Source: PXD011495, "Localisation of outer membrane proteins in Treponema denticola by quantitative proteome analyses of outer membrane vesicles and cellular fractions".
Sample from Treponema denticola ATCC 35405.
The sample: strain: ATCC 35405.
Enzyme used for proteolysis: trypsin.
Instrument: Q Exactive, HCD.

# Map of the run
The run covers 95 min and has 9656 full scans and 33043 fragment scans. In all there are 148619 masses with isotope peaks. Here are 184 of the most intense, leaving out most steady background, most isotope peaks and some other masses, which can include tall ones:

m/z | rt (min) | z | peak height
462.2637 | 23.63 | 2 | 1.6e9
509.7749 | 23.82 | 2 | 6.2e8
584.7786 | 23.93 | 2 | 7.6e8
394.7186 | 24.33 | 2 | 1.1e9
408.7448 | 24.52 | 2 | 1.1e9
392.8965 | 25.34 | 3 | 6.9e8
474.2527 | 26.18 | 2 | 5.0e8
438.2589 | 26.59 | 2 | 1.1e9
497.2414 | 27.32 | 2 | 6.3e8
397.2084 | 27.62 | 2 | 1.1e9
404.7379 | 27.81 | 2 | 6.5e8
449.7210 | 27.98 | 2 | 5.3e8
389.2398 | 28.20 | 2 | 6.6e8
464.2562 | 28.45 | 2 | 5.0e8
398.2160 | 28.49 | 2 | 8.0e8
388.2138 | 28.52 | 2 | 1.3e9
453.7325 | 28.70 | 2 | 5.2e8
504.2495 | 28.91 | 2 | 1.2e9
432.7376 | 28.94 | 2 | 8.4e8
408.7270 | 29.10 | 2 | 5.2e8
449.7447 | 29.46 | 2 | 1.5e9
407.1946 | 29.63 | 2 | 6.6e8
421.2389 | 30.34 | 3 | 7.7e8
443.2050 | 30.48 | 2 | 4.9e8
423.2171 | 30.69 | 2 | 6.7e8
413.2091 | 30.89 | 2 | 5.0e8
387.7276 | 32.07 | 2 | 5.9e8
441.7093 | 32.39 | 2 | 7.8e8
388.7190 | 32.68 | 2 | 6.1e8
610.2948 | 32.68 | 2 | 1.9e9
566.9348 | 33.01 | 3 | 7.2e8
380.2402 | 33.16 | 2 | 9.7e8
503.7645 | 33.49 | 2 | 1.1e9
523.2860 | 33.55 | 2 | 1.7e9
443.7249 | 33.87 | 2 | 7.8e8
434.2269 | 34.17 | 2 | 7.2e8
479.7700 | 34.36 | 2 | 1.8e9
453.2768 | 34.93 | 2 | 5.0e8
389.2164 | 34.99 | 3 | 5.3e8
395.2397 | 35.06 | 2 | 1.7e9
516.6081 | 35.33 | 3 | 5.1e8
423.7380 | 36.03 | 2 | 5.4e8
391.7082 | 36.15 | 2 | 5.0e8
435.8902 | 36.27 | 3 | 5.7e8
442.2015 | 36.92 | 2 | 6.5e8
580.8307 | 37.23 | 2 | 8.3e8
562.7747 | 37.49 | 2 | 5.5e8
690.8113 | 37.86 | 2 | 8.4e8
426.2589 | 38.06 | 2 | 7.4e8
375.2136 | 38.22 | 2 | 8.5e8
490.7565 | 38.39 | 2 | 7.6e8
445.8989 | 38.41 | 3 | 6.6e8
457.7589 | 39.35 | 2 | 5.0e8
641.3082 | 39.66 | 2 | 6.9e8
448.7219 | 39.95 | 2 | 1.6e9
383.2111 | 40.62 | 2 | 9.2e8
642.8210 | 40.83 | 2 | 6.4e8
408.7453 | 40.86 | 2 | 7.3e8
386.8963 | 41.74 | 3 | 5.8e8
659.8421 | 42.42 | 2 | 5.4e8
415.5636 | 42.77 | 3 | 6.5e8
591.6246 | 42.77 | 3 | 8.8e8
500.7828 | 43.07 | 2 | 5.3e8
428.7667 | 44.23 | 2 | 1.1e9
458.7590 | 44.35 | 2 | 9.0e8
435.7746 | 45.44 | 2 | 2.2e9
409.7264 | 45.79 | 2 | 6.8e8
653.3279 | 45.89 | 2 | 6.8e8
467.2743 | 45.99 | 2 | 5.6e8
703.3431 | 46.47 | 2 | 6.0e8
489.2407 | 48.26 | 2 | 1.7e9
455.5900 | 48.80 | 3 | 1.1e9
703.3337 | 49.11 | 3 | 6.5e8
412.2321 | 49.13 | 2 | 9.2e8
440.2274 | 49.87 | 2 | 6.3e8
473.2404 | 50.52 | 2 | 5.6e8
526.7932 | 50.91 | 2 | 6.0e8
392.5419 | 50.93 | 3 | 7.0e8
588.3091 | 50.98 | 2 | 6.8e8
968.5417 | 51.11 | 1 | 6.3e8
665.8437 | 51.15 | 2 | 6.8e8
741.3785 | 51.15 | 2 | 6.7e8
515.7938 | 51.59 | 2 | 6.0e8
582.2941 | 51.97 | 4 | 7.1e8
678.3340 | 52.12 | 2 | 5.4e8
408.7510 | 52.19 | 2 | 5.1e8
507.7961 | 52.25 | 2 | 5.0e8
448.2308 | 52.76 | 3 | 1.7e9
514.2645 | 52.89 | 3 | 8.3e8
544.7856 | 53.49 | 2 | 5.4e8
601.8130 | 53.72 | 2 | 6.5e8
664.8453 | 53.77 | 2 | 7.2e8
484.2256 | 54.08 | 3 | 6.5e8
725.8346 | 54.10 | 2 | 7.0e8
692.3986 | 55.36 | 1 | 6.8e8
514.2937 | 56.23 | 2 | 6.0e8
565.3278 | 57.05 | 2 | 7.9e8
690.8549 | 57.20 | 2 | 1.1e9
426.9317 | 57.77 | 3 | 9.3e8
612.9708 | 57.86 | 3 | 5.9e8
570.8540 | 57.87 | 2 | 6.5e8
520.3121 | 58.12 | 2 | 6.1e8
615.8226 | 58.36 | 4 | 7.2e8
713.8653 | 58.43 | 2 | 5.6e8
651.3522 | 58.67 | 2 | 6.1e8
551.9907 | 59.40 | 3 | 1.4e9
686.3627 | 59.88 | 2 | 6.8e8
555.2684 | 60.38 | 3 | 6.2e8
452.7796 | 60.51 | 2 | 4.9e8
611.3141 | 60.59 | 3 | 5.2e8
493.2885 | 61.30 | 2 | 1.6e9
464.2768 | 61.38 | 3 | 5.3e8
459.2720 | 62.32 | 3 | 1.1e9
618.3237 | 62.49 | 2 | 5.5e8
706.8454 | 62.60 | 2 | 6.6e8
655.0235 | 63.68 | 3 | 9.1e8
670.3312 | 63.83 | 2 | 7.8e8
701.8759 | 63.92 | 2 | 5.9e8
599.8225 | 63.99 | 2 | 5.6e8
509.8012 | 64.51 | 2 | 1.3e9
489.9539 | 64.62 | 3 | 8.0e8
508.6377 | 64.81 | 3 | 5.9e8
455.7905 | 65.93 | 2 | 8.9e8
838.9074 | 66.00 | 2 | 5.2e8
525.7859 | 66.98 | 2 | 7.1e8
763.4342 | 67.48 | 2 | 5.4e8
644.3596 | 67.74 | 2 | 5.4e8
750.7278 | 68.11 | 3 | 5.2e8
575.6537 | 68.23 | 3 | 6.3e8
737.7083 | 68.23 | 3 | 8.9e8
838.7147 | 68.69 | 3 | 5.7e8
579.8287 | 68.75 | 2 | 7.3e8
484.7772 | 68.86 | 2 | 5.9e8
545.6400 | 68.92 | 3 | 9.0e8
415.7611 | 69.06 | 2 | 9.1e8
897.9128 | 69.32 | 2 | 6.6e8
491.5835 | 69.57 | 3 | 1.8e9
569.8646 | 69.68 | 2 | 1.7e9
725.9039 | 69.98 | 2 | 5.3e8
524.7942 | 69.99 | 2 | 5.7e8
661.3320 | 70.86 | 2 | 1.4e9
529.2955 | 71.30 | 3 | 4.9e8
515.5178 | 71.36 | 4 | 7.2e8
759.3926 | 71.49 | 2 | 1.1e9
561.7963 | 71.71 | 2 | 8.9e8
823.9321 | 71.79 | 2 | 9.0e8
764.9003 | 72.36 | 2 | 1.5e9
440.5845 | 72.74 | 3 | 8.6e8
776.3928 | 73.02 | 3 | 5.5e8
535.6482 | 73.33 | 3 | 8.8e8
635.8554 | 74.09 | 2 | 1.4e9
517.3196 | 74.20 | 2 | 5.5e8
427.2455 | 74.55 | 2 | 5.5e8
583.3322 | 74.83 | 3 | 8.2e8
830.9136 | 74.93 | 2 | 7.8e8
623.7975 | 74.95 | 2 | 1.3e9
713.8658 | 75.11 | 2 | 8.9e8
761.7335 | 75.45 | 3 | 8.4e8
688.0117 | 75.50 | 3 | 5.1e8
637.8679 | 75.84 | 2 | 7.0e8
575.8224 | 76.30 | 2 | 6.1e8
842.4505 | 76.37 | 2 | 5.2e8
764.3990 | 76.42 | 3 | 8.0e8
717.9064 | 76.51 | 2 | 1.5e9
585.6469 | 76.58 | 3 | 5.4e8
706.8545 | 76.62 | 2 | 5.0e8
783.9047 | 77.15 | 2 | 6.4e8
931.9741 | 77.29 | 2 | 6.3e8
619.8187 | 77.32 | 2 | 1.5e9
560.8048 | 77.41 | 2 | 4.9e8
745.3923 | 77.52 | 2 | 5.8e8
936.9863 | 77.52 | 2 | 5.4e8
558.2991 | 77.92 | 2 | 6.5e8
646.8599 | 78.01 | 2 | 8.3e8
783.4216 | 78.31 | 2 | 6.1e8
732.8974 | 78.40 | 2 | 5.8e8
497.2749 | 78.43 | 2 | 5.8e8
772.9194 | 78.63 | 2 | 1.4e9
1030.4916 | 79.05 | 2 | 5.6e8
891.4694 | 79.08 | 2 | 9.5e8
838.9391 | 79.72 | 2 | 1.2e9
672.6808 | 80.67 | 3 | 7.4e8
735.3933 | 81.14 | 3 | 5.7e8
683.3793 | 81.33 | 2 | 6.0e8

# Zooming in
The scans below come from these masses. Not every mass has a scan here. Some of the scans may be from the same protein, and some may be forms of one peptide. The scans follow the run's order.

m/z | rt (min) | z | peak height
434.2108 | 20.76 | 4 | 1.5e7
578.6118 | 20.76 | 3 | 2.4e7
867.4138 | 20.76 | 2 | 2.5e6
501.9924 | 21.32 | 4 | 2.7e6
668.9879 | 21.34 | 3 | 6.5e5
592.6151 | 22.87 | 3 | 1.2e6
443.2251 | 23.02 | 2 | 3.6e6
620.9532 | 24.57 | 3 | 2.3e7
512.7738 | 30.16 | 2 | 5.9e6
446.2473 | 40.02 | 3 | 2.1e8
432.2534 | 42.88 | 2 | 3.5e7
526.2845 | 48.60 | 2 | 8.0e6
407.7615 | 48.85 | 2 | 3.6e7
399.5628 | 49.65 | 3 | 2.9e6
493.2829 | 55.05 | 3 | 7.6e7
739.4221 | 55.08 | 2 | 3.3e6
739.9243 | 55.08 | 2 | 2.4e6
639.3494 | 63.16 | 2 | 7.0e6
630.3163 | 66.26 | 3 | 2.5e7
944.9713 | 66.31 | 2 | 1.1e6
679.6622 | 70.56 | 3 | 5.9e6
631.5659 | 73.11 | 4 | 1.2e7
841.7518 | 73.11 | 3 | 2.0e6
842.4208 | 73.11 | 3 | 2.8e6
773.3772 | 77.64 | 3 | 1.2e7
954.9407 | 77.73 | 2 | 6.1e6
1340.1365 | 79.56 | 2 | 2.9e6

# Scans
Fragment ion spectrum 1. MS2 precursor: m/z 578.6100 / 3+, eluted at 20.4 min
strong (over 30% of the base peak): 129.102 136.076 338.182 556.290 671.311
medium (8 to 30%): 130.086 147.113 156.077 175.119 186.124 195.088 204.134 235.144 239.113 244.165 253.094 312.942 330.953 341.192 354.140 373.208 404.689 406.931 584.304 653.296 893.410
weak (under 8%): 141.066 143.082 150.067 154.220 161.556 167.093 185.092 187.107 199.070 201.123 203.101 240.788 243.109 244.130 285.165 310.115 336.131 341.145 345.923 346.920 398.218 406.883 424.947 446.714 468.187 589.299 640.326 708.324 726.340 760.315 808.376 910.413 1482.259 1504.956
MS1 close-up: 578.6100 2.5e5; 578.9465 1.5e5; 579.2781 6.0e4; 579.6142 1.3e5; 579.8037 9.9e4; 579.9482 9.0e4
Match: TDHTTVAVTHDGTGHGK (confidence 0.99)
Protein: Inosine-5'-monophosphate dehydrogenase (guaB, Q73JB0)
Ion assignments:
ion	m/z
y1-H2O	129.102
y7	671.311
y6	556.290
internal VTH	338.182
y1-NH3	130.086
y2	204.134
y1	147.113
y2-H2O	186.124
b3	354.140
y8++	404.689
y3	341.192
internal TTVA	373.208
y7-H2O	653.296
b7-H2O	708.324
b3-H2O	336.131
y4	398.218
b7	726.340
y8	808.376
internal HDG	310.115
y13++	640.326
y2-NH3	187.107
b2-H2O	199.070

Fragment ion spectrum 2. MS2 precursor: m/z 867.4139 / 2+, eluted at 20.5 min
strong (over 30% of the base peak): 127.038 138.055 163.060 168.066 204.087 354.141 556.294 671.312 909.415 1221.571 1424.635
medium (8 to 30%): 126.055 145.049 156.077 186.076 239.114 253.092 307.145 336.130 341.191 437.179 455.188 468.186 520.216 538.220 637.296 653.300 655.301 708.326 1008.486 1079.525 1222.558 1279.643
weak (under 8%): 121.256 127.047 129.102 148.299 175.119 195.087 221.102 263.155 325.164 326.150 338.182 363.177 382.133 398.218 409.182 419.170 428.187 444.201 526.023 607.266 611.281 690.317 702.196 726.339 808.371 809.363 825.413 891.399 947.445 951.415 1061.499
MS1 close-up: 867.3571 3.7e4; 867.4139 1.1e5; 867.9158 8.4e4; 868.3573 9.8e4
Same neutral mass as scan 1, in a different charge state and at about the same time. Recurring here: scan 1's b3, b7, y3, y4, y6, y7 and y8.
Match: TDHTTVAVTHDGTGHGK (confidence 0.99)
Protein: Inosine-5'-monophosphate dehydrogenase (guaB, Q73JB0)
Ion assignments:
ion	m/z
b3	354.141
y7	671.312
y6	556.294
y9	909.415
b3-H2O	336.130
b4-H2O	437.179
y11	1079.525
b7-H2O	708.326
b5-H2O	538.220
y13	1279.643
b6-H2O	637.296
b4	455.188
b6	655.301
y10	1008.486
y7-H2O	653.300
y3	341.191
y8	808.371
b7	726.339
y1-H2O	129.102
b8	825.413
y9-H2O	891.399
y11-H2O	1061.499
internal VTH	338.182
a3	326.150
y4	398.218

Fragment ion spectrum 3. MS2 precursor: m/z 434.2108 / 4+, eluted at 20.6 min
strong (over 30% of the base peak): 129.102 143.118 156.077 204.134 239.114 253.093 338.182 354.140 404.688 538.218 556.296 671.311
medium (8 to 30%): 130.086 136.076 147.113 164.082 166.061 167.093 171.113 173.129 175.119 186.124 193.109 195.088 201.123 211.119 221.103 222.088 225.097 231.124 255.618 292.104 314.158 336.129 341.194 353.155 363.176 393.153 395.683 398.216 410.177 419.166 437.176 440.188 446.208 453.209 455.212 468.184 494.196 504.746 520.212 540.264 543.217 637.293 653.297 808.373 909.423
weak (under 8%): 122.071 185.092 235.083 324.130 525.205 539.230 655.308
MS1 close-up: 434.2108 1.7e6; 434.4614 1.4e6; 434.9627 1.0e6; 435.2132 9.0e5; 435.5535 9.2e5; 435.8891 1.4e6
The same neutral mass as scan 2, in a different charge state and at about the same time. The peaks in common include that scan's b3, b6, y3, y4, y7, y8 and y9.
Match: TDHTTVAVTHDGTGHGK (confidence 0.95)
Protein: Inosine-5'-monophosphate dehydrogenase (guaB, Q73JB0)
Ion assignments:
ion	m/z
y1-H2O	129.102
y7	671.311
internal HT	239.114
b3	354.140
y8++	404.688
y2	204.134
internal DH	253.093
internal VA-CO	143.118
internal VTH	338.182
b3-H2O	336.129
y9++	455.212
internal GH	195.088
internal VA	171.113
b4-H2O	437.176
y1-NH3	130.086
y8-H2O++	395.683
y11++	540.264
y7-H2O	653.297
y3	341.194
y5+++	167.093
y1	147.113
internal HT-H2O	221.103
y8	808.373
internal TV-CO	173.129
y9	909.423
internal DH-CO	225.097
internal GTGH	353.155
y2-H2O	186.124
b6-H2O	637.293
internal VTHD	453.209
internal HT-CO	211.119
y10++	504.746
b13+++	446.208
y4	398.216
internal TV	201.123
b6	655.308

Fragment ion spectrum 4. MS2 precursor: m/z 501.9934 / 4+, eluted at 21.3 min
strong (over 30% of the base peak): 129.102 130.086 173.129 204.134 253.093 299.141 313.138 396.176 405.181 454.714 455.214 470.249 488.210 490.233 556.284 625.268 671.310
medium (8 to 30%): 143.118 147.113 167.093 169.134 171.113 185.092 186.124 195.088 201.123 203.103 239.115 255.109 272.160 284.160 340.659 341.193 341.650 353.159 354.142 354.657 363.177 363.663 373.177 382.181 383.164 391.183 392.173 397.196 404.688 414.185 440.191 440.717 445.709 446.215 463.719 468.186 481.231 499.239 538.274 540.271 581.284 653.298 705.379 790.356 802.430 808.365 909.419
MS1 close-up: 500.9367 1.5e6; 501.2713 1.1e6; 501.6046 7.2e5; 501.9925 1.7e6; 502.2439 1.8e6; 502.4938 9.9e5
Relative to scan 3, the neutral mass is about 271.13 Da heavier. The peaks in common include scan 3's y2, y3, y5+++, y7, y8, y8++, y9 and y9++. Shifted by that mass: scan 3's b3 to 625.268 (b5 here).
Match: DRTDHTTVAVTHDGTGHGK (confidence 0.99)
Protein: Inosine-5'-monophosphate dehydrogenase (guaB, Q73JB0)
Ion assignments:
ion	m/z
b4	488.210
y1-H2O	129.102
b7-H2O++	405.181
b5++	313.138
y1-NH3	130.086
y7	671.310
internal DH	253.093
y6	556.284
y2	204.134
internal TV-CO	173.129
y9++	455.214
b5	625.268
b9-H2O++	490.233
b8-H2O++	454.714
y8-NH3++	396.176
y1	147.113
b6-H2O++	354.657
internal TV	201.123
internal VA	171.113
b6++	363.663
y8++	404.688
internal GH	195.088
b9++	499.239
y9	909.419
b7++	414.185
y6-H2O	538.274
internal VA-CO	143.118
y7-H2O	653.298
internal TT-H2O	185.092
y5+++	167.093
internal TVA	272.160
y8	808.365
y3	341.193
internal HT	239.115
internal GTGH	353.159
y8-H2O	790.356
b8++	463.719
y2-H2O	186.124
internal TDH	354.142
b2-NH3	255.109
y12-NH3++	581.284
internal TT	203.103

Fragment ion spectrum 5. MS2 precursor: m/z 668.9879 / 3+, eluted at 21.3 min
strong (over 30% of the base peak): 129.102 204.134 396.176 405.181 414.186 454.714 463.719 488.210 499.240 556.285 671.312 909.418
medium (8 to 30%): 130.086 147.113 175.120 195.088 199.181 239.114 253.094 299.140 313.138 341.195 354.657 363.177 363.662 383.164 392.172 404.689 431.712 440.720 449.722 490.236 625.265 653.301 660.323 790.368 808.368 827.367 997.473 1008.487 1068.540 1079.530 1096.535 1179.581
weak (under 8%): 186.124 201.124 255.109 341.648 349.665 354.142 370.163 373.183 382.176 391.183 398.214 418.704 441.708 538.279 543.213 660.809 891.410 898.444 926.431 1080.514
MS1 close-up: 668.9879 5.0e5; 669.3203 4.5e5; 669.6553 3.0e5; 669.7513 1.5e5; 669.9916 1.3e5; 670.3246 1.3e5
Same neutral mass as scan 4, in a different charge state and at about the same time. Recurring here: that scan's y1, y2, y3, y6, y7, y8, y8++ and y9.
Match: DRTDHTTVAVTHDGTGHGK (confidence 0.99)
Protein: Inosine-5'-monophosphate dehydrogenase (guaB, Q73JB0)
Ion assignments:
ion	m/z
b7-H2O++	405.181
y1-H2O	129.102
y8-NH3++	396.176
b7++	414.186
b4	488.210
b8-H2O++	454.714
y7	671.312
b8++	463.719
b9++	499.240
y9	909.418
y6	556.285
y2	204.134
b5++	313.138
b6-H2O++	354.657
b6++	363.662
y8	808.368
b5	625.265
y1	147.113
y8++	404.689
b9	997.473
y11	1079.530
b9-H2O++	490.236
a10	1068.540
internal HT	239.114
internal GH	195.088
internal DH	253.094
y7-H2O	653.301
y8-H2O	790.368
y3	341.195
y1-NH3	130.086
b11-H2O	1179.581
y10	1008.487
b7	827.367
b10	1096.535
y9-H2O	891.410
y2-H2O	186.124
y4	398.214
y6-H2O	538.279
a8	898.444
b2-NH3	255.109
b3	373.183
internal TDH	354.142
b8	926.431
internal TV	201.124

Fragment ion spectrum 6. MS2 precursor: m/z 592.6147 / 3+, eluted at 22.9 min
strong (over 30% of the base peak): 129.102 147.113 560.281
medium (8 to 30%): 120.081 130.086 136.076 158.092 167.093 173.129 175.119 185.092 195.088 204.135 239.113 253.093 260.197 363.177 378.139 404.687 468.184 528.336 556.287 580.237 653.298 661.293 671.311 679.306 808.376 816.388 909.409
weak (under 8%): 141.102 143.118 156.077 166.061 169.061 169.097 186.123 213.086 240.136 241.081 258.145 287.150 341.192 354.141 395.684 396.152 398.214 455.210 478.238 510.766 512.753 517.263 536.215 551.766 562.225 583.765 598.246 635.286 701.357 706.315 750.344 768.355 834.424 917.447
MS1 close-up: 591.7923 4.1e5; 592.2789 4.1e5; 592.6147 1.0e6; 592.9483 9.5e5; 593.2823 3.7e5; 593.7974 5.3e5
Compared with scan 3, this peptide measures about 42.01 Da heavier. Shared peaks include scan 3's y2, y3, y4, y7, y8, y8++, y9 and y9++. Moved by the same mass: that scan's b3 to 396.152.
Match: [+42.0106]-TDHTTVAVTHDGTGHGK (confidence 0.85)
Protein: Inosine-5'-monophosphate dehydrogenase (guaB, Q73JB0)
Ion assignments:
ion	m/z
y1-H2O	129.102
y1	147.113
y1-NH3	130.086
y7	671.311
y6	556.287
y2	204.135
y8++	404.687
b6-H2O	679.306
y7-H2O	653.298
y8	808.376
y9	909.409
b3-H2O	378.139
b5-H2O	580.237
b7	768.355
b3	396.152
internal DHT	354.141
b7-H2O	750.344
y3	341.192
y8-H2O++	395.684
b2-H2O	241.081
b5	598.246
y9++	455.210
y4	398.214
y2-H2O	186.123

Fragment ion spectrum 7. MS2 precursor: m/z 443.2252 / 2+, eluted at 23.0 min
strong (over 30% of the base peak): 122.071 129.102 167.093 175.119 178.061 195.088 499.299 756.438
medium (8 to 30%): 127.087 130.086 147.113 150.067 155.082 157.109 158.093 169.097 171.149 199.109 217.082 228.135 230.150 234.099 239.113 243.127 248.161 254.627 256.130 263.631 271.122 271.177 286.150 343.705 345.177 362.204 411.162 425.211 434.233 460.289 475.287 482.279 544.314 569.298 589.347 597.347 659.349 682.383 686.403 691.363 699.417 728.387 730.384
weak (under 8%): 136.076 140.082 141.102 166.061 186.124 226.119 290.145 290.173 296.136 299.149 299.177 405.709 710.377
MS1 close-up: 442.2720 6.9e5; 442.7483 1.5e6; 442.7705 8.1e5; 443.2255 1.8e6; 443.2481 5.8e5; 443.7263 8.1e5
Match: GHTDLNTK (confidence 0.99)
Protein: Inosine-5'-monophosphate dehydrogenase (guaB, Q73JB0)
Ion assignments:
ion	m/z
y1-H2O	129.102
b2	195.088
a2	167.093
y1-NH3	130.086
y1	147.113
y2	248.161
b4	411.162
y3	362.204
y4	475.287
y6	691.363
y2-H2O	230.150
y3-NH3	345.177
b3	296.136
y7-H2O++	405.709

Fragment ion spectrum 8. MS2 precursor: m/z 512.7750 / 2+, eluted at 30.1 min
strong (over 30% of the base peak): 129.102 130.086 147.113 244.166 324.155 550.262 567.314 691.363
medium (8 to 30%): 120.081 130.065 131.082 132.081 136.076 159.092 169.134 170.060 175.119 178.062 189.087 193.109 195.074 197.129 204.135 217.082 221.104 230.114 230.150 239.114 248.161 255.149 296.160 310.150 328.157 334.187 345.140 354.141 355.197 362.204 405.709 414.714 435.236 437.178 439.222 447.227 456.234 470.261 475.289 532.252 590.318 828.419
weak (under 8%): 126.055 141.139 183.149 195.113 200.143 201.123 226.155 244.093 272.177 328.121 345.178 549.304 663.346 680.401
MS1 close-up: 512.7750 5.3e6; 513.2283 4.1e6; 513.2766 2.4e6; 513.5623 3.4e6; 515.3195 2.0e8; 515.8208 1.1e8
Relative to scan 7, the neutral mass is about 139.10 Da heavier. Recurring here: that scan's y1, y2, y3, y4 and y6. Moved by the same mass: that scan's b2 to 334.187 (b3 here), b3 to 435.236 (b4 here), b4 to 550.262 (b5 here).
Match: [+26.0157]-IGHTDLNTK (confidence 0.85)
Protein: Inosine-5'-monophosphate dehydrogenase (guaB, Q73JB0)
Ion assignments:
ion	m/z
y1-H2O	129.102
y1	147.113
y1-NH3	130.086
b5	550.262
y6	691.363
a2	169.134
y2	248.161
b3	334.187
b2	197.129
y4	475.289
b5-H2O	532.252
y7-H2O++	405.709
y5	590.318
y3	362.204
y7++	414.714
y2-H2O	230.150
internal HTD	354.141
y7	828.419
b4	435.236
y3-NH3	345.178
b6	663.346

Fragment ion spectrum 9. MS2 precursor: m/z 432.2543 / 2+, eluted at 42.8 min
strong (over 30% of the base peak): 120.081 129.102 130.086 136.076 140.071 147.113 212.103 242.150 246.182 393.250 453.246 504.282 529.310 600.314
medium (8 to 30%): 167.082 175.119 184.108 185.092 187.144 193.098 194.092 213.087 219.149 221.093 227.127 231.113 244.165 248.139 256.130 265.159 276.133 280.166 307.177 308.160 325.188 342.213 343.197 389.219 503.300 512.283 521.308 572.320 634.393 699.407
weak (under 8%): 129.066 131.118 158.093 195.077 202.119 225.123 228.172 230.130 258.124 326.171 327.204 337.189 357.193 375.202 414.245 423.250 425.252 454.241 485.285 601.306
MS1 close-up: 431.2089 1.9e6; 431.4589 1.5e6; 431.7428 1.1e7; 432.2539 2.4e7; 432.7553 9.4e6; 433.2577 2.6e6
Match: QTIQFVK (confidence 0.99)
Protein: Inosine-5'-monophosphate dehydrogenase (guaB, Q73JB0)
Ion assignments:
ion	m/z
y1	147.113
y1-NH3	130.086
y1-H2O	129.102
b4-H2O	453.246
imm(F)	120.081
y4-NH3	504.282
b2-H2O	212.103
y2	246.182
internal IQ	242.150
y3	393.250
b5-H2O	600.314
b3-H2O	325.188
y4	521.308
y4-H2O	503.300
internal QF	276.133
y5	634.393
internal IQF	389.219
internal QF-CO	248.139
b3	343.197
b2-NH3	213.087
internal QFV	375.202
precursor-H2O++	423.250
a2	202.119
y2-H2O	228.172
b3-NH3	326.171

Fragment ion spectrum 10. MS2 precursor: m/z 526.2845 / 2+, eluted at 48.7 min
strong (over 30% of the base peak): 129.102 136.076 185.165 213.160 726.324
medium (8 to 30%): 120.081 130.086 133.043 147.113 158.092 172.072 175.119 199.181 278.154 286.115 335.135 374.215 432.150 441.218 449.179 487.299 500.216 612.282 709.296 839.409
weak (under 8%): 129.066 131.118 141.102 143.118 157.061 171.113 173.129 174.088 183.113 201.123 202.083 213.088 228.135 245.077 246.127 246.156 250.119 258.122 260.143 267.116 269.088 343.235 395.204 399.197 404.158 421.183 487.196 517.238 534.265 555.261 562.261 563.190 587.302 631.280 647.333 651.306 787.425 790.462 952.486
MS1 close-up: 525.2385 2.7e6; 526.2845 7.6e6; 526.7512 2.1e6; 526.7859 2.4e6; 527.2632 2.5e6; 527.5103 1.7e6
Match: VLINGNYMK (confidence 0.99)
Protein: Inosine-5'-monophosphate dehydrogenase (guaB, Q73JB0)
Ion assignments:
ion	m/z
a2	185.165
y1-H2O	129.102
imm(Y)	136.076
b2	213.160
y6	726.324
y1	147.113
y7	839.409
internal NGN	286.115
internal NGNY	449.179
y5	612.282
y3	441.218
y2	278.154
y1-NH3	130.086
internal NG	172.072
internal GNY	335.135
y6-NH3	709.296
internal IN	228.135
internal INGN	399.197
y4	555.261
y8	952.486
y2-H2O	260.143

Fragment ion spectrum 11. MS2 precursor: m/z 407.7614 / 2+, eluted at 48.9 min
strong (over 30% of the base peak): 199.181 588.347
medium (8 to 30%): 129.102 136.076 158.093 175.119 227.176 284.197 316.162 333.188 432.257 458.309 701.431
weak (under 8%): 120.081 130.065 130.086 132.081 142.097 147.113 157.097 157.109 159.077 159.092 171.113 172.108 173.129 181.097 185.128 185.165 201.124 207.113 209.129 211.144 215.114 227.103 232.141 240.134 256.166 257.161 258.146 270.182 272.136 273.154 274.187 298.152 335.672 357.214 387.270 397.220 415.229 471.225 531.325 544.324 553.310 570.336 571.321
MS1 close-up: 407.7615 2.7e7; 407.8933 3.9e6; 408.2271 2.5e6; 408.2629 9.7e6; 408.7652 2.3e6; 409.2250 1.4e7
Match: LLGVVTGR (confidence 0.99)
Protein: Inosine-5'-monophosphate dehydrogenase (guaB, Q73JB0)
Ion assignments:
ion	m/z
y6	588.347
a2	199.181
y4	432.257
y1	175.119
y7	701.431
y3-NH3	316.162
b2	227.176
internal GV-CO	129.102
y3	333.188
y1-NH3	158.093
b3	284.197
y2-NH3	215.114
internal GVV	256.166
internal VT	201.124
y5	531.325
y4-NH3	415.229
y2	232.141
internal GV	157.097
internal GVVT	357.214
y5-H2O++	257.161
internal LGV	270.182
y6-NH3	571.321
y6-H2O	570.336
internal VT-CO	173.129
internal LG	171.113
internal TG	159.077
internal VTG-H2O	240.134
internal VTG	258.146
y1-H2O	157.109

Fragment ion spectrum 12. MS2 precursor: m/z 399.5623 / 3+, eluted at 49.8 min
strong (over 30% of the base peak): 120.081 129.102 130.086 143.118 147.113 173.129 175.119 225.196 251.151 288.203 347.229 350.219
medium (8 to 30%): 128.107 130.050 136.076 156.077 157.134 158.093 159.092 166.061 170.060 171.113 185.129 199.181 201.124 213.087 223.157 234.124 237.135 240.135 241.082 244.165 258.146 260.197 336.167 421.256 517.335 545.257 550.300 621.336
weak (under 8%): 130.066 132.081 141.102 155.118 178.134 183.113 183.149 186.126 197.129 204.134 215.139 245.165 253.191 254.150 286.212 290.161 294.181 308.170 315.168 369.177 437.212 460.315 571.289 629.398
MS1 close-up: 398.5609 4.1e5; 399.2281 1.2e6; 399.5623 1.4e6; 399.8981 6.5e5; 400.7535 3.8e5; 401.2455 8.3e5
Match: LHVAEEGISLK as its M+1 isotope (confidence 0.99)
Protein: Inosine-5'-monophosphate dehydrogenase (guaB, Q73JB0)
Ion assignments:
ion	m/z
b2	251.151
y1	147.113
y1-H2O	129.102
b3	350.219
y1-NH3	130.086
y3	347.229
b4	421.256
b5	550.300
y2	260.197
y5	517.335
a2	223.157
internal GIS-H2O	240.135
internal GIS	258.146
y4	460.315
internal HVAE	437.212
internal HVA	308.170

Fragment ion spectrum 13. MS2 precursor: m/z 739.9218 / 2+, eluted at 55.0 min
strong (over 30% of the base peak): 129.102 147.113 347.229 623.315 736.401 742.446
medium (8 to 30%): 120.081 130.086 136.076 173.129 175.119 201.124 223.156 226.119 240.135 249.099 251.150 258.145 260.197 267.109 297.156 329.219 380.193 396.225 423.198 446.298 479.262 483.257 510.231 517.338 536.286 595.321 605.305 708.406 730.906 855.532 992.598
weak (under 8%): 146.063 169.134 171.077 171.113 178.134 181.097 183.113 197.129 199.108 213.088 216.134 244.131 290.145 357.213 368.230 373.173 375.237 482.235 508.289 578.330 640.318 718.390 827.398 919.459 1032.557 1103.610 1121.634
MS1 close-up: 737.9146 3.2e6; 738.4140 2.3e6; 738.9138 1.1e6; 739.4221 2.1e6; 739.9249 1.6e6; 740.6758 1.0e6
Match: LSGVEHIPQAVSLK as its M+1 isotope (confidence 0.99)
Protein: Inosine-5'-monophosphate dehydrogenase (guaB, Q73JB0)
Ion assignments:
ion	m/z
y7	742.446
y1-H2O	129.102
b6	623.315
y1	147.113
b7	736.401
y3	347.229
y1-NH3	130.086
internal PQA	297.156
b3-H2O	240.135
a6	595.321
internal PQAV	396.225
internal PQ	226.119
a2	173.129
internal EH	267.109
a7	708.406
b2	201.124
y8	855.532
y3-H2O	329.219
b3	258.145
internal HI	251.150
internal EHI	380.193
internal HI-CO	223.156
y2	260.197
internal EH-H2O	249.099
y4	446.298
precursor-NH3++	730.906
y5	517.338
internal VEHI	479.262
y9	992.598
b6-H2O	605.305
internal GVEH	423.198
internal PQAVS	483.257
internal AV	171.113
b10	1032.557
internal SGV	244.131
internal SGVE	373.173
y10	1121.634
b4	357.213
b2-H2O	183.113
b7-H2O	718.390

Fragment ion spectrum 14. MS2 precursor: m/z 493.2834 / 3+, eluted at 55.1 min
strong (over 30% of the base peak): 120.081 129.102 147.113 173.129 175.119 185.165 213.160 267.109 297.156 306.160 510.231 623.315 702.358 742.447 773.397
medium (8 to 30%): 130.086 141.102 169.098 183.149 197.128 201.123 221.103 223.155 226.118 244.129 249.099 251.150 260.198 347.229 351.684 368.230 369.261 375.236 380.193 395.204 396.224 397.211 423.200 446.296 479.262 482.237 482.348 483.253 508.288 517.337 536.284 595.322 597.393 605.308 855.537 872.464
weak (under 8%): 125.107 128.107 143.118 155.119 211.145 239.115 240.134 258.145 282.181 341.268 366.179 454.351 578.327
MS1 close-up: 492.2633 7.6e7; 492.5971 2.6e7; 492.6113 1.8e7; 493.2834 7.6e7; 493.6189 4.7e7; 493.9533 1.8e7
Match: LSGVEHIPQAVSLK (confidence 0.99)
Protein: Inosine-5'-monophosphate dehydrogenase (guaB, Q73JB0)
Ion assignments:
ion	m/z
y7	742.447
y1-H2O	129.102
a2	173.129
b6	623.315
internal PQA	297.156
y1	147.113
internal SGV-H2O	226.118
b6-H2O	605.308
y3	347.229
internal GVEH	423.200
internal PQAV	396.224
y1-NH3	130.086
y5	517.337
a6	595.322
internal EHI	380.193
b2	201.123
y2	260.198
internal PQAVS	483.253
y4	446.296
y8	855.537
internal VEHI	479.262
internal SGV	244.129
b3	258.145
b3-H2O	240.134
internal VEH	366.179

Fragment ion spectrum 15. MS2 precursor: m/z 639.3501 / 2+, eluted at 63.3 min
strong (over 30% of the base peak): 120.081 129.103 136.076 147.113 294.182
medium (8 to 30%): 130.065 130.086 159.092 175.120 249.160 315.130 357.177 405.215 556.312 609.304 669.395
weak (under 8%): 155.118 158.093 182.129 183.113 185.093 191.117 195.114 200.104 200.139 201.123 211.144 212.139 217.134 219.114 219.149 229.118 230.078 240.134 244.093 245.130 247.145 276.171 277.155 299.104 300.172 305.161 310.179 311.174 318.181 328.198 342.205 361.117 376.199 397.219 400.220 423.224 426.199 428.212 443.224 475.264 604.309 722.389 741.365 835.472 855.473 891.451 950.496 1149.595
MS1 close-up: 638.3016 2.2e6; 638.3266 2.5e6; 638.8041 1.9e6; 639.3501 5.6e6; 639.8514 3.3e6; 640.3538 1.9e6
Match: KAQDIIWEFK (confidence 0.99)
Protein: Inosine-5'-monophosphate dehydrogenase (guaB, Q73JB0)
Ion assignments:
ion	m/z
y1-H2O	129.103
imm(F)	120.081
y2	294.182
y1	147.113
y1-NH3	130.086
imm(W)	159.092
y4	609.304
y3-H2O	405.215
internal AQD	315.130
internal QDI	357.177
b6	669.395
b5	556.312
internal QD	244.093
y2-H2O	276.171
y3	423.224
internal IW	300.172
b2-NH3	183.113
b4	443.224
internal AQDI	428.212
b2	200.139
internal DI	229.118
y5	722.389
b3-NH3	311.174
internal DI-CO	201.123
internal DII	342.205
b7	855.473
b3	328.198
b4-NH3	426.199
y9	1149.595
b2-H2O	182.129
internal AQ	200.104
y6	835.472
y2-NH3	277.155
y7	950.496

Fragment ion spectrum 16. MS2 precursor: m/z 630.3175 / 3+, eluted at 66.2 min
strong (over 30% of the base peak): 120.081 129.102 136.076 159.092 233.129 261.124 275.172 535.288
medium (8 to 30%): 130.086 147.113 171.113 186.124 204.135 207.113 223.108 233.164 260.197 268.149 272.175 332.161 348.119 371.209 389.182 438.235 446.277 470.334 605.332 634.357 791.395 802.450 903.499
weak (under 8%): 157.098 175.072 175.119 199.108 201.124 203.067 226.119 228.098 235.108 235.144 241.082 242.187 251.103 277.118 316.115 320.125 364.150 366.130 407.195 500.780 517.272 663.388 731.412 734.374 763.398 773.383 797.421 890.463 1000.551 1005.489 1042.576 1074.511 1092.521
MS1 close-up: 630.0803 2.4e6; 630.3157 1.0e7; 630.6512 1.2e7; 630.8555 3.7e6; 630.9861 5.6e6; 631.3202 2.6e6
Match: KLSFEEGVDSYVPYAGK (confidence 0.99)
Protein: Inosine-5'-monophosphate dehydrogenase (guaB, Q73JB0)
Ion assignments:
ion	m/z
y5	535.288
imm(Y)	136.076
y3	275.172
y1-H2O	129.102
internal PY-CO	233.129
imm(F)	120.081
internal PY	261.124
internal PYA	332.161
y2	204.135
y4	438.235
y1	147.113
b7	791.395
y6	634.357
internal SY-CO	223.108
internal DSY-H2O	348.119
y1-NH3	130.086
internal SF-CO	207.113
internal PYAG	389.182
y5++	268.149
b5	605.332
y2-H2O	186.124
internal SF	235.108
internal SY	251.103
b9	1005.489
b2	242.187
internal DS	203.067
b8	890.463
b10-H2O	1074.511
internal DSY	366.130
b6	734.374
internal GV	157.098
b10	1092.521
b7-H2O	773.383
internal FE	277.118
internal EEG	316.115
internal DS-CO	175.072
internal LS	201.124
internal SFE	364.150
y7	797.421
a7	763.398

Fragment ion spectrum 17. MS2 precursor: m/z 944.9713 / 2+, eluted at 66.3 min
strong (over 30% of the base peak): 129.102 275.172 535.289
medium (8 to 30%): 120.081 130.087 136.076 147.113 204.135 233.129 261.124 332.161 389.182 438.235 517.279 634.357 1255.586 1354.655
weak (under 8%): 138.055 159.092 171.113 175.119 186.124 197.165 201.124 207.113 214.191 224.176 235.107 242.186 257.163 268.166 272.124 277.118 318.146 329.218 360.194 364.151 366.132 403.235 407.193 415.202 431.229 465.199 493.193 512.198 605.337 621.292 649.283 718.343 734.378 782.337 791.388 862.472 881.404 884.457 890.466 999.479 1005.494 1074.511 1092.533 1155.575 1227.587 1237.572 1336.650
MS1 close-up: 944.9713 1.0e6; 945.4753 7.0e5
The same neutral mass as scan 16, at another charge and at about the same time. Shared peaks include that scan's b9, b10, y1, y2, y3, y4, y5 and y6.
Match: KLSFEEGVDSYVPYAGK (confidence 0.99)
Protein: Inosine-5'-monophosphate dehydrogenase (guaB, Q73JB0)
Ion assignments:
ion	m/z
y5	535.289
y1-H2O	129.102
y3	275.172
internal PY	261.124
y2	204.135
internal PY-CO	233.129
imm(Y)	136.076
internal PYA	332.161
b12	1354.655
y4	438.235
b11	1255.586
y1	147.113
internal PYAG	389.182
imm(F)	120.081
y6	634.357
y1-NH3	130.087
internal SF	235.107
y2-H2O	186.124
b10	1092.533
internal SF-CO	207.113
b9	1005.494
b2	242.186
b8	890.466
b10-H2O	1074.511
b11-H2O	1237.572
y9	999.479
b3	329.218
b6	734.378
b2-H2O	224.176
b12-H2O	1336.650
y8	884.457
internal VPYA	431.229
internal LS	201.124
internal SFE	364.151
internal FE	277.118
a11	1227.587
y11	1155.575
a8	862.472
internal DSY	366.132
internal VDSY	465.199
b7	791.388
a2	214.191
internal GVD	272.124
internal SFEE	493.193
y3-H2O	257.163
internal YVP	360.194

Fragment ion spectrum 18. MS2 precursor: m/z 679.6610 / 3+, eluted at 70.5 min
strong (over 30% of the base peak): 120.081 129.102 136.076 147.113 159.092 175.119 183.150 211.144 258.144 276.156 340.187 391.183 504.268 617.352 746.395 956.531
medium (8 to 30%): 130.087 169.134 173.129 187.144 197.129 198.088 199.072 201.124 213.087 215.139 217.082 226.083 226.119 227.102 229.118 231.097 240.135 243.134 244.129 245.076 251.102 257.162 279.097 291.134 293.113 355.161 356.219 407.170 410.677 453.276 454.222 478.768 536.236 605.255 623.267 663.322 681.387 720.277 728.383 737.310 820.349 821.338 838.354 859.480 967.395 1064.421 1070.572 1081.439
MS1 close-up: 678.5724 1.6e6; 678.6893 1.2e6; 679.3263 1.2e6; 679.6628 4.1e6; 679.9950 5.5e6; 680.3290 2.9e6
Match: KDYESNTENPLELLDEK (confidence 0.99)
Protein: Inosine-5'-monophosphate dehydrogenase (guaB, Q73JB0)
Ion assignments:
ion	m/z
y1-H2O	129.102
y2-H2O	258.144
y2	276.156
imm(Y)	136.076
y6	746.395
internal PL-CO	183.150
y8	956.531
internal PLE	340.187
y3	391.183
y1	147.113
y5	617.352
y4	504.268
internal PL	211.144
y1-NH3	130.087
internal LE	243.134
internal LE-CO	215.139
y7	859.480
b2	244.129
b9	1081.439
b4	536.236
b7-H2O	820.349
y6-H2O	728.383
b6	737.310
internal LD-CO	201.124
internal DY-CO	251.102
internal LD	229.118
b2-H2O	226.119
internal PLELLD	681.387
b6-NH3	720.277
b7	838.354
b7-H2O++	410.677
b5	623.267
b8	967.395
y8++	478.768
internal DE	245.076
b7-NH3	821.338
y9	1070.572
internal YE	293.113
b9-NH3	1064.421
internal LEL	356.219
internal ES-H2O	199.072
b5-H2O	605.255
internal ES	217.082
internal TE	231.097
internal DY	279.097
internal TE-H2O	213.087
b2-NH3	227.102

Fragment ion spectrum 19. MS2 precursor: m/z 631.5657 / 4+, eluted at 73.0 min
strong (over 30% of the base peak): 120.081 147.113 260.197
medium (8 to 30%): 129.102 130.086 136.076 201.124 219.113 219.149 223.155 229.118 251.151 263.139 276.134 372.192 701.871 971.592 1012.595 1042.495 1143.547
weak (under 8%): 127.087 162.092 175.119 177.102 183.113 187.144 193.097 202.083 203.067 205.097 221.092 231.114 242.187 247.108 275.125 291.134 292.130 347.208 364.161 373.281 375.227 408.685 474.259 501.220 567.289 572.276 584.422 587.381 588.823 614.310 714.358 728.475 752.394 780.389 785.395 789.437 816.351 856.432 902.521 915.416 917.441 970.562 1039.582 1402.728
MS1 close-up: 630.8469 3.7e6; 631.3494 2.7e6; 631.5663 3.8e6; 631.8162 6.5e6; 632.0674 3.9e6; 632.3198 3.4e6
Match: AGFVESDSNLTPEHHLSDVLDLK (confidence 0.98)
Protein: Inosine-5'-monophosphate dehydrogenase (guaB, Q73JB0)
Ion assignments:
ion	m/z
imm(F)	120.081
y2	260.197
y1	147.113
y1-H2O	129.102
b3	276.134
y1-NH3	130.086
internal HL-CO	223.155
y12++	701.871
internal LS	201.124
internal VE	229.118
internal HL	251.151
y9	1039.582
y7	789.437
y3	375.227
y8	902.521
y10++	588.823
internal GF-CO	177.102
internal SD	203.067
y2-H2O	242.187
internal SN	202.083
internal GF	205.097
y13++	752.394
internal PEH	364.161
internal PEHH	501.220
internal HH	275.125
y5	587.381
y12	1402.728
internal PEHHL	614.310
internal LS-H2O	183.113

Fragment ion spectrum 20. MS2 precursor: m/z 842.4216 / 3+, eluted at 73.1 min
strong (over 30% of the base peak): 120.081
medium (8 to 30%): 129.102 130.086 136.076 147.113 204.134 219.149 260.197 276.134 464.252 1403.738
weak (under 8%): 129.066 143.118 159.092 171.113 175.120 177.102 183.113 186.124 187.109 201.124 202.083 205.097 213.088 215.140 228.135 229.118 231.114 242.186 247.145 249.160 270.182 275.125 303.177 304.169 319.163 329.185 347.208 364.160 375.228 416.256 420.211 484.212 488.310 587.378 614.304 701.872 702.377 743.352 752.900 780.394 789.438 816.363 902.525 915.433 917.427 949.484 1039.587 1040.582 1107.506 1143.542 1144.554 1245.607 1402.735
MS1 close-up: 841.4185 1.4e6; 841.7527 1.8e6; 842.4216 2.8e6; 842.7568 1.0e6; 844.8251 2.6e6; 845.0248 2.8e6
Match: AGFVESDSNLTPEHHLSDVLDLK as its M+2 isotope (confidence 0.98)
Protein: Inosine-5'-monophosphate dehydrogenase (guaB, Q73JB0)
Ion assignments:
ion	m/z
imm(F)	120.081
b3	276.134
y1-H2O	129.102
y2	260.197
y1	147.113
internal FV-CO	219.149
y12 isotope	1403.738
y1-NH3	130.086
internal LS	201.124
y12	1402.735
internal VE	229.118
y3	375.228
y12++ isotope	702.377
internal GF	205.097
internal GF-CO	177.102
y9 isotope	1040.582
y9	1039.587
internal FV	247.145
y4	488.310
internal SN	202.083
y5	587.378
y7	789.438
internal NL	228.135
y12++	701.872
internal HH	275.125
y2-H2O	242.186
internal PEHHL	614.304
internal LT	215.140
internal PEH	364.160
y8	902.525
b2	129.066
internal LS-H2O	183.113
internal GFV	304.169
internal NLT	329.185

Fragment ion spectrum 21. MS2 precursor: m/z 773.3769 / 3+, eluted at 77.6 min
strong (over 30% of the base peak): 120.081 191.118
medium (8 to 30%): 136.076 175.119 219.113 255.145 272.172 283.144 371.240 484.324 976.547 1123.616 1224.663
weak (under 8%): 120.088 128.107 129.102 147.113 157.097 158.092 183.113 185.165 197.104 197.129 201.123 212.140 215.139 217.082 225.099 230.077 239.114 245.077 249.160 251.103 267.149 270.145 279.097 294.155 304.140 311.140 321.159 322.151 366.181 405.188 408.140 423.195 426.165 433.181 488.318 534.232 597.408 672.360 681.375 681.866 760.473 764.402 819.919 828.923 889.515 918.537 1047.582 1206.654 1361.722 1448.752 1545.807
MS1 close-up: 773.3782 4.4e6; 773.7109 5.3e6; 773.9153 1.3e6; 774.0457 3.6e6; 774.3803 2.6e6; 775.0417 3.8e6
Match: AFFYDEPSHTFSEYLLVPR (confidence 0.99)
Protein: Inosine-5'-monophosphate dehydrogenase (guaB, Q73JB0)
Ion assignments:
ion	m/z
imm(F)	120.081
a2	191.118
imm(Y)	136.076
b2	219.113
y2	272.172
y10	1224.663
internal FY-CO	283.144
y9	1123.616
y4	484.324
y8	976.547
y2-NH3	255.145
y1	175.119
y3	371.240
y6	760.473
y5	597.408
y11-H2O++	672.360
internal YD	279.097
internal FYD	426.165
internal SH	225.099
y13	1545.807
internal HT	239.114
internal DE	245.077
y7	889.515
b3	366.181
internal FY	311.140
y12	1448.752
y11	1361.722
internal YD-CO	251.103
internal PSH-H2O	304.140
y13-H2O++	764.402
internal SE	217.082
internal PSH	322.151
y10-H2O	1206.654
internal YDE	408.140
y14-H2O++	828.923
internal SH-CO	197.104
internal VP	197.129
y1-NH3	158.092

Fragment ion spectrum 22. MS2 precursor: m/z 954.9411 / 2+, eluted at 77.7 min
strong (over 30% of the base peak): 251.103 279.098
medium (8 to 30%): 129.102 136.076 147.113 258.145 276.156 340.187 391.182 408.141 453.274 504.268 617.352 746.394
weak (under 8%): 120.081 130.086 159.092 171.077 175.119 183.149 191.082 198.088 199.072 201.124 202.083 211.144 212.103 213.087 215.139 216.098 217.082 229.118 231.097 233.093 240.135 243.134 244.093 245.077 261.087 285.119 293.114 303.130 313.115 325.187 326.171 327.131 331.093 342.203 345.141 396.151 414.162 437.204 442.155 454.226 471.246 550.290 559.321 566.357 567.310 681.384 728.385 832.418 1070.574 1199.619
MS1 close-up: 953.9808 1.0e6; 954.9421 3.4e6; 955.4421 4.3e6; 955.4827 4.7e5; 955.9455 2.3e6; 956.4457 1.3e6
Compared with scan 18, this peptide measures about 128.09 Da lighter. Recurring here: scan 18's y1, y2, y3, y4, y5, y6 and y9. Shifted by that mass: scan 18's b4 to 408.141 (b3 here).
Match: DYESNTENPLELLDEK (confidence 0.99)
Protein: Inosine-5'-monophosphate dehydrogenase (guaB, Q73JB0)
Ion assignments:
ion	m/z
a2	251.103
b2	279.098
imm(Y)	136.076
internal PLE	340.187
y3	391.182
y2	276.156
y5	617.352
y2-H2O	258.145
y4	504.268
y1-H2O	129.102
internal PLEL	453.274
y1	147.113
b3	408.141
y6	746.394
internal PL	211.144
internal ES-H2O	199.072
internal PLELLD	681.384
internal PL-CO	183.149
internal NT	216.098
y9	1070.574
y1-NH3	130.086
internal YE	293.114
internal SNT	303.130
internal LE	243.134
internal SN	202.083
internal LD	229.118
internal ES	217.082
internal PLELL	566.357
internal LD-CO	201.124
internal NTE-H2O	327.131
internal DE	245.077
internal SNT-H2O	285.119
internal NPL	325.187
y6-H2O	728.385
internal NTE	345.141
internal TE-H2O	213.087
internal NP	212.103
b2-H2O	261.087
internal TE	231.097
internal LLD	342.203
y10	1199.619
internal NT-H2O	198.088
internal LE-CO	215.139
internal ELLD	471.246
internal EN	244.093

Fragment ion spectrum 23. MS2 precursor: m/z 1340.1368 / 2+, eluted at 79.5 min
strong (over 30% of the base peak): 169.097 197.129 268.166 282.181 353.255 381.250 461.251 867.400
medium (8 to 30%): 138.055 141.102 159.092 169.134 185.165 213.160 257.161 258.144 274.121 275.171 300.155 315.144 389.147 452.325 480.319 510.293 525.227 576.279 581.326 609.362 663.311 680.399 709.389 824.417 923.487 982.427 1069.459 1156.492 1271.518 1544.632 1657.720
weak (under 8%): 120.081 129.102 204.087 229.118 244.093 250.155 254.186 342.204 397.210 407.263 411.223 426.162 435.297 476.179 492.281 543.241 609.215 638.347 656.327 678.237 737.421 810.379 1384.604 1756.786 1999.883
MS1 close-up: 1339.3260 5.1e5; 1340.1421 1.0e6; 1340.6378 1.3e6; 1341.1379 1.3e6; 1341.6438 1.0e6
Match: VPALVEAGADVLC[+57.0215]IDSSDGFSDWQK (confidence 0.99)
Protein: Inosine-5'-monophosphate dehydrogenase (guaB, Q73JB0)
Ion assignments:
ion	m/z
internal PAL	282.181
b4	381.250
a4	353.255
b3	268.166
internal PA	169.097
y7	867.400
b2	197.129
y3	461.251
internal PALVE	510.293
y10	1156.492
y5	663.311
b5	480.319
internal PALVEA	581.326
a5	452.325
imm(W)	159.092
b6	609.362
b10	923.487
a2	169.134
y2-NH3	258.144
y11	1271.518
internal C[+57.0215]ID	389.147
y13	1544.632
internal PA-CO	141.102
y2	275.171
y4	576.279
y8	982.427
y14	1657.720
internal LC[+57.0215]	274.121
y2-H2O	257.161
internal LV	213.160
internal WQ	315.144
y9	1069.459
b7	680.399
internal LV-CO	185.165
internal VEA	300.155
y1-H2O	129.102
y12	1384.604
internal VE	229.118
y6	810.379
imm(F)	120.081
internal LVE	342.204
b3-H2O	250.155
y18	1999.883
b8	737.421
y15	1756.786
internal GAD	244.093
internal C[+57.0215]IDS	476.179

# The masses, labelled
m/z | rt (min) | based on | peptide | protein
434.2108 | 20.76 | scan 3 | TDHTTVAVTHDGTGHGK | guaB
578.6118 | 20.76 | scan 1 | TDHTTVAVTHDGTGHGK | guaB
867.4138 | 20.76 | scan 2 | TDHTTVAVTHDGTGHGK | guaB
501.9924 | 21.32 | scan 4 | DRTDHTTVAVTHDGTGHGK | guaB
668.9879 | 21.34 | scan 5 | DRTDHTTVAVTHDGTGHGK | guaB
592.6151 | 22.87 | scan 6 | [+42.0106]-TDHTTVAVTHDGTGHGK | guaB
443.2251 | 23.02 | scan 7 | GHTDLNTK | guaB
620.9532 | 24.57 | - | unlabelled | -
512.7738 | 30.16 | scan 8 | [+26.0157]-IGHTDLNTK | guaB
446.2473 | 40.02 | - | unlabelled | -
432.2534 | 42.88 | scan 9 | QTIQFVK | guaB
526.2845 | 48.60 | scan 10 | VLINGNYMK | guaB
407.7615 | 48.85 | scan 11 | LLGVVTGR | guaB
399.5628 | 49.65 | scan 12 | LHVAEEGISLK as its M+1 isotope | guaB
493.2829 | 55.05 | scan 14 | LSGVEHIPQAVSLK | guaB
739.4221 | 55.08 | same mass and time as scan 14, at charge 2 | LSGVEHIPQAVSLK | guaB
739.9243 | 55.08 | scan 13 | LSGVEHIPQAVSLK as its M+1 isotope | guaB
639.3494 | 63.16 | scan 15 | KAQDIIWEFK | guaB
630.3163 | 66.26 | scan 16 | KLSFEEGVDSYVPYAGK | guaB
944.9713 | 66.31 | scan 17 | KLSFEEGVDSYVPYAGK | guaB
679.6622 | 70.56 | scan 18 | KDYESNTENPLELLDEK | guaB
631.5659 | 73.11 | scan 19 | AGFVESDSNLTPEHHLSDVLDLK | guaB
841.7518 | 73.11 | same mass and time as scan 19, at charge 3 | AGFVESDSNLTPEHHLSDVLDLK | guaB
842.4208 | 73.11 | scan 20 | AGFVESDSNLTPEHHLSDVLDLK as its M+2 isotope | guaB
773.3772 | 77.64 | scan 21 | AFFYDEPSHTFSEYLLVPR | guaB
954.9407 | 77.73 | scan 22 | DYESNTENPLELLDEK | guaB
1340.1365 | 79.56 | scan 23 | VPALVEAGADVLC[+57.0215]IDSSDGFSDWQK | guaB

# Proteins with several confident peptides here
- Scans 1, 2, 3, 4, 5, 6, 7, 8, 9, 10, 11, 12, 13, 14, 15, 16, 17, 18, 19, 20, 21, 22 and 23: 16 peptides of Inosine-5'-monophosphate dehydrogenase (guaB, Q73JB0). These scans cover residues 2-34, 101-150, 154-162, 173-193, 213-229, 247-278, 395-403 and 426-442 of its 504 residues.